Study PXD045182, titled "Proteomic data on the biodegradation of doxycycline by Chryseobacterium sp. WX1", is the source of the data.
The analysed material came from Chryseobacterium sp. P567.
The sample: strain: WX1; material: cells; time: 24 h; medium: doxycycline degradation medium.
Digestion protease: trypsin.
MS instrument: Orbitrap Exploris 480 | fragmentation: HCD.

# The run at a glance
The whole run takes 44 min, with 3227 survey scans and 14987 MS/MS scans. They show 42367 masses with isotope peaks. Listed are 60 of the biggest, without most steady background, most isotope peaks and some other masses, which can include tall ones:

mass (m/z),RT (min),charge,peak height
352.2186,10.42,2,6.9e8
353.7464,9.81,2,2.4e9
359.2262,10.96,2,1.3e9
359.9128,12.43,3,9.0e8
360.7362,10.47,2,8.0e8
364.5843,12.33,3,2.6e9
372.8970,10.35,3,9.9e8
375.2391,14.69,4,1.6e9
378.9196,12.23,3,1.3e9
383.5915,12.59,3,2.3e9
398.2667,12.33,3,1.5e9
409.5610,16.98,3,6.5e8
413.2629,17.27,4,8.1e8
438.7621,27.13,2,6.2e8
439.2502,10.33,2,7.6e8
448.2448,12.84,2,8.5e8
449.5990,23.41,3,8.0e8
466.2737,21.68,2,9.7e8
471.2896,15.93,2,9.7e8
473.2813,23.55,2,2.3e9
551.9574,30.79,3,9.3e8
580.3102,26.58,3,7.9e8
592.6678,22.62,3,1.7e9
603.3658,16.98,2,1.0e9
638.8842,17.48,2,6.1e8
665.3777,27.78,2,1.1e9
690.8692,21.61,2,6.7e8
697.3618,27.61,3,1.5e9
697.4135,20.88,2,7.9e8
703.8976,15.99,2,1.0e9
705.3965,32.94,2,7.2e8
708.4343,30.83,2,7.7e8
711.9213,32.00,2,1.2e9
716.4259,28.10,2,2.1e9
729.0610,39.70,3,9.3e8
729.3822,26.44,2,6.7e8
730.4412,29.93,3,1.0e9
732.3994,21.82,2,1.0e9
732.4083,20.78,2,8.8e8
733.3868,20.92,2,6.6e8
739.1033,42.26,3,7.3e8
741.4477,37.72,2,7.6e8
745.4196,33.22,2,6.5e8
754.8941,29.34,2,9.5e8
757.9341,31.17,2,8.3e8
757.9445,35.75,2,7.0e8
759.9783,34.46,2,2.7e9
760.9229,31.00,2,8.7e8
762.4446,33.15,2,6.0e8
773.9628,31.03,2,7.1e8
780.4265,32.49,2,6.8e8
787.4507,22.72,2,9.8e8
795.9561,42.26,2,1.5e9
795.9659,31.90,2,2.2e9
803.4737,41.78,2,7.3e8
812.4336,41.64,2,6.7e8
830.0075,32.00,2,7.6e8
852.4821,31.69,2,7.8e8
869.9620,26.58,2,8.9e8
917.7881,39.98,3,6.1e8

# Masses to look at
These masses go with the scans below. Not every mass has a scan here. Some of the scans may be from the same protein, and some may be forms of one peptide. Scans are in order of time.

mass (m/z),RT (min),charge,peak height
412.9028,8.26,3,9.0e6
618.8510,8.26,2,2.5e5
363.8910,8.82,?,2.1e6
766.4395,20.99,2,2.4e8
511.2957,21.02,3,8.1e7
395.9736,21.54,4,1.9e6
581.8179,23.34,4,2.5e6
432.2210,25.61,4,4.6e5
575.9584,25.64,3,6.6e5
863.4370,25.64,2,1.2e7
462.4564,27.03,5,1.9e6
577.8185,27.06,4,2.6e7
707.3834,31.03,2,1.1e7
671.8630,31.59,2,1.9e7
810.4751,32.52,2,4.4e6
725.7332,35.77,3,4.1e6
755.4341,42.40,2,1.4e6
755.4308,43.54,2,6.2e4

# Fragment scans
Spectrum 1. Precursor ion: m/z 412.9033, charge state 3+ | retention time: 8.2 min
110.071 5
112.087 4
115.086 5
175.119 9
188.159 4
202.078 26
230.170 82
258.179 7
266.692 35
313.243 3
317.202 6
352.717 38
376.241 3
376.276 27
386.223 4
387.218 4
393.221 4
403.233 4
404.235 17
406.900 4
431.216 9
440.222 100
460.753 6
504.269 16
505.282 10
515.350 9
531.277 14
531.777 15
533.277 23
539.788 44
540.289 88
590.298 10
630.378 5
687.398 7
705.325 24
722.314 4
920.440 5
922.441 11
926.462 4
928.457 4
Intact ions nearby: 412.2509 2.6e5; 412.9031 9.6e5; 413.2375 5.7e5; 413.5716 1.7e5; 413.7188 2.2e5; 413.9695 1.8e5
Marked peaks: 376.276 y1, 266.692 y2++, 352.717 y4++, 460.753 y6++, 317.202 b1, 404.235 b2, 533.277 b3, 590.298 b4, 705.325 b5, 431.216 b6++, 515.350 y2-NH3, 258.179 y2-NH3++, 630.378 y3-NH3, 687.398 y4-NH3, 386.223 b2-H2O, 376.241 a2, 505.282 a3, 406.900 precursor-H2O+++, 112.087 R-NH3 immonium, 230.170 cleaved tag
ID: (tmt)-SSEGDRK(tmt)
Certainty: 99%
Alternatives: none found

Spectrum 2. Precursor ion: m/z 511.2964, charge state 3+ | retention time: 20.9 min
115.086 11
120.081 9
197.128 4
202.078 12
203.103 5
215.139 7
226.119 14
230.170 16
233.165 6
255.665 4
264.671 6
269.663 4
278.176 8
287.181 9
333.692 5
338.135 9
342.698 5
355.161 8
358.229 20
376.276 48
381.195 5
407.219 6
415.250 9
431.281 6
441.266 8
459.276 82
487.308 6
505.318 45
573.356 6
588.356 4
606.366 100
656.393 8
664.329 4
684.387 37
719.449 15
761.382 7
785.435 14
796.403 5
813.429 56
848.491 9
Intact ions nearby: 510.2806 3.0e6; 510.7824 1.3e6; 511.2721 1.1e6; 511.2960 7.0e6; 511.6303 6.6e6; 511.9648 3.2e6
Marked peaks: 376.276 y1, 505.318 y2, 606.366 y3, 719.449 y4, 848.491 y5, 358.229 b1, 459.276 b2, 684.387 b4, 813.429 b5, 487.308 y2-H2O, 588.356 y3-H2O, 441.266 b2-H2O, 796.403 b5-NH3, 431.281 a2, 656.393 a4, 785.435 a5, 197.128 internal-IT-H2O, 215.139 internal-IT, 226.119 internal-PQ, 355.161 internal-PQE, 230.170 cleaved tag
ID: (tmt)-QTPQEITEK(tmt)
Certainty: 99%
Alternatives: none found

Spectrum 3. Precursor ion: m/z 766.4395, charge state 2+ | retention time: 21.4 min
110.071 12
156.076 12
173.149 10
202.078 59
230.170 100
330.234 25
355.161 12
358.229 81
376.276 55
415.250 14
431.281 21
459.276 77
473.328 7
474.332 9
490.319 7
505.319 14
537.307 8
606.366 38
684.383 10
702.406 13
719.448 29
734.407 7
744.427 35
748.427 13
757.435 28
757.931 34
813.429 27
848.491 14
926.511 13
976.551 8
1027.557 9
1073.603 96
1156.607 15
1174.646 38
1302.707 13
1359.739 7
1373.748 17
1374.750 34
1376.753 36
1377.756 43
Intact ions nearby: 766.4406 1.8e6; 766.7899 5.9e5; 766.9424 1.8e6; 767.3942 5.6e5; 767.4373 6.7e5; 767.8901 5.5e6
Same neutral mass as scan 2, at another charge. Recurring here: that scan's b2, b4, b5, y1, y2, y3, y4 and y5.
Marked peaks: 376.276 y1, 505.319 y2, 606.366 y3, 719.448 y4, 848.491 y5, 976.551 y6, 1073.603 y7, 537.307 y7++, 1174.646 y8, 358.229 b1, 459.276 b2, 684.383 b4, 813.429 b5, 926.511 b6, 1027.557 b7, 1156.607 b8, 330.234 a1, 431.281 a2, 757.435 precursor-H2O++, 757.931 precursor-NH3++, 355.161 internal-PQE, 230.170 cleaved tag
ID: (tmt)-QTPQEITEK(tmt)
Certainty: 99%
Alternatives: none found

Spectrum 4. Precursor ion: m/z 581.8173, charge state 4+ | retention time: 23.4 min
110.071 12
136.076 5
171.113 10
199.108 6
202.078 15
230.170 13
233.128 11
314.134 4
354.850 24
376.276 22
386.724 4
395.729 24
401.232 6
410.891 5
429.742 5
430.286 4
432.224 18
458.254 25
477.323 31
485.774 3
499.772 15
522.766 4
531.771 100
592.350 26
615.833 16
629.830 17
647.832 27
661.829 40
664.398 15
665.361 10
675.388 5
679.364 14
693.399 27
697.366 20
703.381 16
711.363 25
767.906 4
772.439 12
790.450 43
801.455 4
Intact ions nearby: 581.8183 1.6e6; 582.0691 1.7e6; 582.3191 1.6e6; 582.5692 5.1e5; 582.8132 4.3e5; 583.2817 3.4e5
Marked peaks: 376.276 y1, 477.323 y2, 592.350 y3, 693.399 y4, 790.450 y5, 395.729 y5++, 430.286 b2, 664.398 b4, 801.455 b5, 401.232 b5++, 429.742 b6++, 458.254 b7++, 531.771 b8++, 354.850 b8+++, 661.829 b10++, 711.363 b11++, 767.906 b12++, 675.388 y4-H2O, 772.439 y5-H2O, 386.724 y5-H2O++, 522.766 b8-H2O++, 171.113 internal-TP-CO, 199.108 internal-TP, 314.134 internal-PTD, 110.071 H immonium, 136.076 Y immonium, 230.170 cleaved tag
ID: (tmt)-VTPHHGGM(ox)PYVLPTDTK(tmt)
Certainty: 99%
Alternatives: none found

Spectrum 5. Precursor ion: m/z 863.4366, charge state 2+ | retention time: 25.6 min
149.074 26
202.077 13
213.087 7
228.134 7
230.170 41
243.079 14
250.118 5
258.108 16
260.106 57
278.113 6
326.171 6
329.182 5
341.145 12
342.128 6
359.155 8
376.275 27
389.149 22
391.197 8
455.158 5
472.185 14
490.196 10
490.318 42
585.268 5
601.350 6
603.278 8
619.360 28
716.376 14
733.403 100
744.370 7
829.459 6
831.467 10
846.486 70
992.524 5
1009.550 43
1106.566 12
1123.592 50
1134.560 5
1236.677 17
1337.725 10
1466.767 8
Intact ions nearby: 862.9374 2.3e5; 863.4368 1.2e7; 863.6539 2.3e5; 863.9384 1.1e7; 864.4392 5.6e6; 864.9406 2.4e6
Marked peaks: 376.275 y1, 490.318 y2, 619.360 y3, 733.403 y4, 846.486 y5, 1009.550 y6, 1123.592 y7, 1236.677 y8, 1337.725 y9, 1466.767 y10, 260.106 b2, 389.149 b3, 490.196 b4, 603.278 b5, 601.350 y3-H2O, 716.376 y4-NH3, 829.459 y5-NH3, 992.524 y6-NH3, 1106.566 y7-NH3, 243.079 b2-NH3, 472.185 b4-H2O, 585.268 b5-H2O, 228.134 internal-LN, 250.118 internal-NY-CO, 258.108 internal-QE, 278.113 internal-NY, 329.182 internal-TLN, 341.145 internal-QET-H2O, 359.155 internal-QET, 391.197 internal-LNY, 230.170 cleaved tag
ID: MQETLNYINENK(tmt)
Certainty: 99%
Alternatives: none found

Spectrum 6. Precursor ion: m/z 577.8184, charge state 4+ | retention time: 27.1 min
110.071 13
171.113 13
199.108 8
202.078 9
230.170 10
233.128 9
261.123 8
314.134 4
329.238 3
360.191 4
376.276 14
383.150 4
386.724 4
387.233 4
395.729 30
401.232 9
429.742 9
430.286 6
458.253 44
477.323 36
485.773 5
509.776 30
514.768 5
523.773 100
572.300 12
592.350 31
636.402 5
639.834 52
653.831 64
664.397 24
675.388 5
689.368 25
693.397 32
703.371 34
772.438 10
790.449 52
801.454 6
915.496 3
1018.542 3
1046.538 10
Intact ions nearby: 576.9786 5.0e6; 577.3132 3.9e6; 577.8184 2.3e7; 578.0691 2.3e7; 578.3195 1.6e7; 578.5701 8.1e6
Relative to scan 4, this peptide measures about 16.00 Da lighter. Shared peaks include that scan's b6++, b7++, y1, y2, y3, y4, y5 and y5++. Shifted by that mass, divided by the ion's charge: scan 4's b8++ to 523.773, b10++ to 653.831, b11++ to 703.371.
Marked peaks: 376.276 y1, 477.323 y2, 592.350 y3, 693.397 y4, 790.449 y5, 395.729 y5++, 329.238 b1, 430.286 b2, 664.397 b4, 801.454 b5, 401.232 b5++, 429.742 b6++, 915.496 b7, 458.253 b7++, 1046.538 b8, 523.773 b8++, 572.300 b9++, 653.831 b10++, 703.371 b11++, 675.388 y4-H2O, 772.438 y5-H2O, 386.724 y5-H2O++, 514.768 b8-H2O++, 636.402 a4, 1018.542 a8, 171.113 internal-TP-CO, 199.108 internal-TP, 233.128 internal-PY-CO, 261.123 internal-PY, 314.134 internal-PTD, 360.191 internal-PYV, 383.150 internal-HGGM, 110.071 H immonium, 230.170 cleaved tag
ID: (tmt)-VTPHHGGMPYVLPTDTK(tmt)
Certainty: 99%
Alternatives: none found

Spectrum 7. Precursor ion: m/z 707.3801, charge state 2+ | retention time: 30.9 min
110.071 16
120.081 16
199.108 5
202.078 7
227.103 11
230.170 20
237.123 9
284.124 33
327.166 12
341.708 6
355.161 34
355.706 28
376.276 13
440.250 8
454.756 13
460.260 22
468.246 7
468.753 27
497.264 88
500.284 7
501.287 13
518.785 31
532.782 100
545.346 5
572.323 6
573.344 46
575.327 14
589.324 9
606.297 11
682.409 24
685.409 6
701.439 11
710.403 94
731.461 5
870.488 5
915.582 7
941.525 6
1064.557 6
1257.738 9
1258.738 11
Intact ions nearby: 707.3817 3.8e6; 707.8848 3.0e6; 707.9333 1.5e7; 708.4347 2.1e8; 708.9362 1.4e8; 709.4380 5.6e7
Marked peaks: 237.123 y2, 460.260 b2, 573.344 b3, 710.403 b4, 468.753 b6++, 497.264 b7++, 1064.557 b8, 532.782 b8++, 589.324 b9++, 545.346 a3, 682.409 a4, 199.108 internal-PE-CO, 227.103 internal-PE, 284.124 internal-PEG, 355.161 internal-PEGA, 468.246 internal-PEGAI, 110.071 H immonium, 120.081 F immonium, 230.170 cleaved tag
ID: (tmt)-TELHPEGAIFA
Certainty: 99%
Alternatives: none found

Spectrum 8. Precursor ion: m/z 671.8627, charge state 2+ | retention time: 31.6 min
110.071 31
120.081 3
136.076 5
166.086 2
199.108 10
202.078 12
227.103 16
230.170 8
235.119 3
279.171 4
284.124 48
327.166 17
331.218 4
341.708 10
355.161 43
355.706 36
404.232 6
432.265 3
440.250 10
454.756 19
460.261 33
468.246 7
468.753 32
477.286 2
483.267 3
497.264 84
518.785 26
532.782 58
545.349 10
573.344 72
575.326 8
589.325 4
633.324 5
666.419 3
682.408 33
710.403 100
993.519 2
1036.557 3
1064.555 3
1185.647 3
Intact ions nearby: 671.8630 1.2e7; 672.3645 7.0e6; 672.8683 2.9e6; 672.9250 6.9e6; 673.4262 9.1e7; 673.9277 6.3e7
Compared with scan 7, the neutral mass is about 71.03 Da lighter. Shared peaks include scan 7's b2, b3, b4, b6++, b7++, b8, b8++ and b9++. Shifted by that mass: that scan's y2 to 166.086 (y1 here).
Marked peaks: 166.086 y1, 279.171 y2, 633.324 y6, 331.218 b1, 460.261 b2, 573.344 b3, 710.403 b4, 404.232 b5++, 468.753 b6++, 993.519 b7, 497.264 b7++, 1064.555 b8, 532.782 b8++, 589.325 b9++, 432.265 a2, 545.349 a3, 682.408 a4, 1036.557 a8, 199.108 internal-PE-CO, 227.103 internal-PE, 235.119 internal-HP, 284.124 internal-PEG, 355.161 internal-PEGA, 468.246 internal-PEGAI, 110.071 H immonium, 120.081 F immonium, 230.170 cleaved tag
ID: (tmt)-TELHPEGAIF
Certainty: 99%
Alternatives: none found

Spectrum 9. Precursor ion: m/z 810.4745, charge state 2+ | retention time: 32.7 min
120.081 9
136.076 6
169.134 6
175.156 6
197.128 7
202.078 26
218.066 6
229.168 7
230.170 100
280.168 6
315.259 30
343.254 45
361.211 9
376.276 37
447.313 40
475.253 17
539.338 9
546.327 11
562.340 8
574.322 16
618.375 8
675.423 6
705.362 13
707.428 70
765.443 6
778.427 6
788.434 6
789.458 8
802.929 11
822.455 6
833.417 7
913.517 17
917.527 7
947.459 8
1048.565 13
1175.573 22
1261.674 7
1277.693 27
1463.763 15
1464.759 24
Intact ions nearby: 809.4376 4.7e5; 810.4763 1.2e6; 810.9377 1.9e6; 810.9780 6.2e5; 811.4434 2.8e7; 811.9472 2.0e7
Marked peaks: 376.276 y1, 539.338 y2, 707.428 y4, 822.455 y5, 1277.693 y10, 343.254 b1, 913.517 b7, 315.259 a1, 136.076 Y immonium, 230.170 cleaved tag
ID: (tmt)-IPSISADPAYK(tmt)
Certainty: 99%
Alternatives: none found

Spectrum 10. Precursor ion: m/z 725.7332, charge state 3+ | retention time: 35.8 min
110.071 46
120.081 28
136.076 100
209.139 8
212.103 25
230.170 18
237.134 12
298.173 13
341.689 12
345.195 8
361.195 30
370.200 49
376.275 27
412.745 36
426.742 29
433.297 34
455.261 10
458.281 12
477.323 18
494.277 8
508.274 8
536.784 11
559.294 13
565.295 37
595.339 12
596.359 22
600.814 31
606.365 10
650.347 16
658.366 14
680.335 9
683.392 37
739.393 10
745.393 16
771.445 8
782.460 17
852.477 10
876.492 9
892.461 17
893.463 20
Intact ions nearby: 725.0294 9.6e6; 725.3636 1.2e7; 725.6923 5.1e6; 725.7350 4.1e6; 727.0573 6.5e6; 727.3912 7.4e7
Marked peaks: 455.261 y4, 876.492 y8, 345.195 b1, 458.281 b2, 595.339 b3, 298.173 b3++, 341.689 b4++, 739.393 b5, 370.200 b5++, 852.477 b6, 426.742 b6++, 508.274 b7++, 536.784 b8++, 565.295 b9++, 600.814 b10++, 650.347 b11++, 361.195 b5-H2O++, 209.139 internal-HV-CO, 212.103 internal-PN, 237.134 internal-HV, 658.366 internal-PNPIHV, 110.071 H immonium, 136.076 Y immonium, 230.170 cleaved tag
ID: (tmt)-DLHSGLYGGAVPNPIHVLS
Certainty: 99%
Alternatives: none found

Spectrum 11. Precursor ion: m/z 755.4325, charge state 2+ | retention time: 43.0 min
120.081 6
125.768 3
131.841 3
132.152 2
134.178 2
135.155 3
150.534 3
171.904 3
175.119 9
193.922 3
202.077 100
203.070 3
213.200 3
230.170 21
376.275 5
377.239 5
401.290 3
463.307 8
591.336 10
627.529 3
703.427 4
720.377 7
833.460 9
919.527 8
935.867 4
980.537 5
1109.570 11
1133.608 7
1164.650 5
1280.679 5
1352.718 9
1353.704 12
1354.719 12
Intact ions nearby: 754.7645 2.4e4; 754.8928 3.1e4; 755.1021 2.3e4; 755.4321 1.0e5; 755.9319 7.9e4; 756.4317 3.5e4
Marked peaks: 175.119 y1, 401.290 y3, 919.527 y7, 1133.608 y9, 377.239 b1, 591.336 b3, 720.377 b4, 833.460 b5, 980.537 b6, 1109.570 b7, 120.081 F immonium, 230.170 cleaved tag
ID: (tmt)-FVDELFELLR
Certainty: 99%
Alternatives: none found

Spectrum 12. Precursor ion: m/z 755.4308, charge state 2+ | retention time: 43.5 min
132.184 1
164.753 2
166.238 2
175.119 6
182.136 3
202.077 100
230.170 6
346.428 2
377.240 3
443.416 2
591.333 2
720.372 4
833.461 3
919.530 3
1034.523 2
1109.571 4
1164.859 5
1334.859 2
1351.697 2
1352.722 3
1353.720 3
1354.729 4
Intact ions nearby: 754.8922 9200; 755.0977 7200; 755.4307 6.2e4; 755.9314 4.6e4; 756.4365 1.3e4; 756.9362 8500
The same precursor as scan 11. Recurring here: that scan's b1, b3, b4, b5, b7, y1 and y7.
Marked peaks: 175.119 y1, 919.530 y7, 377.240 b1, 591.333 b3, 720.372 b4, 833.461 b5, 1109.571 b7, 230.170 cleaved tag
ID: (tmt)-FVDELFELLR
Certainty: 99%
Alternatives: none found

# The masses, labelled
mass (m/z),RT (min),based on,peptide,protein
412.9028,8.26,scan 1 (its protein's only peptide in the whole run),(tmt)-SSEGDRK(tmt),Type IX secretion system membrane protein PorP/SprF (A0A411DPK8) (rests on one peptide)
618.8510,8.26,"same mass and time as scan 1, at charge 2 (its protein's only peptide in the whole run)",(tmt)-SSEGDRK(tmt),Type IX secretion system membrane protein PorP/SprF (A0A411DPK8) (rests on one peptide)
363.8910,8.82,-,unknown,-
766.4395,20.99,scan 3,(tmt)-QTPQEITEK(tmt),Dipeptidase (A0A411DI90)
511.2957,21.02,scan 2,(tmt)-QTPQEITEK(tmt),Dipeptidase (A0A411DI90)
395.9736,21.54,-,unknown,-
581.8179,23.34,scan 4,(tmt)-VTPHHGGM(ox)PYVLPTDTK(tmt),Dipeptidase (A0A411DI90) (or a close relative)
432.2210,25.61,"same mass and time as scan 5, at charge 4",MQETLNYINENK(tmt),a variant or close relative of Dipeptidase (A0A411DI90)
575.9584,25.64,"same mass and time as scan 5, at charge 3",MQETLNYINENK(tmt),a variant or close relative of Dipeptidase (A0A411DI90)
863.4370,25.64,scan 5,MQETLNYINENK(tmt),a variant or close relative of Dipeptidase (A0A411DI90)
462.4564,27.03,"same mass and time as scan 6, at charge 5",(tmt)-VTPHHGGMPYVLPTDTK(tmt),Dipeptidase (A0A411DI90) (or a close relative)
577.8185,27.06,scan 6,(tmt)-VTPHHGGMPYVLPTDTK(tmt),Dipeptidase (A0A411DI90) (or a close relative)
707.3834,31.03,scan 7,(tmt)-TELHPEGAIFA,Dipeptidase (A0A411DI90)
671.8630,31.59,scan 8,(tmt)-TELHPEGAIF,Dipeptidase (A0A411DI90)
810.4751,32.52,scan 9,(tmt)-IPSISADPAYK(tmt),Dipeptidase (A0A411DI90)
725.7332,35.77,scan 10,(tmt)-DLHSGLYGGAVPNPIHVLS,Dipeptidase (A0A411DI90)
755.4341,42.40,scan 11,(tmt)-FVDELFELLR,Dipeptidase (A0A411DI90)
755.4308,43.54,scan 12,(tmt)-FVDELFELLR,Dipeptidase (A0A411DI90)

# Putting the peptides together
- Scans 2, 3, 4, 5, 6, 7, 8, 9, 10, 11 and 12: 8 peptides of Dipeptidase (EU348_02590, A0A411DI90, Chryseobacterium indologenes) or of its close relatives.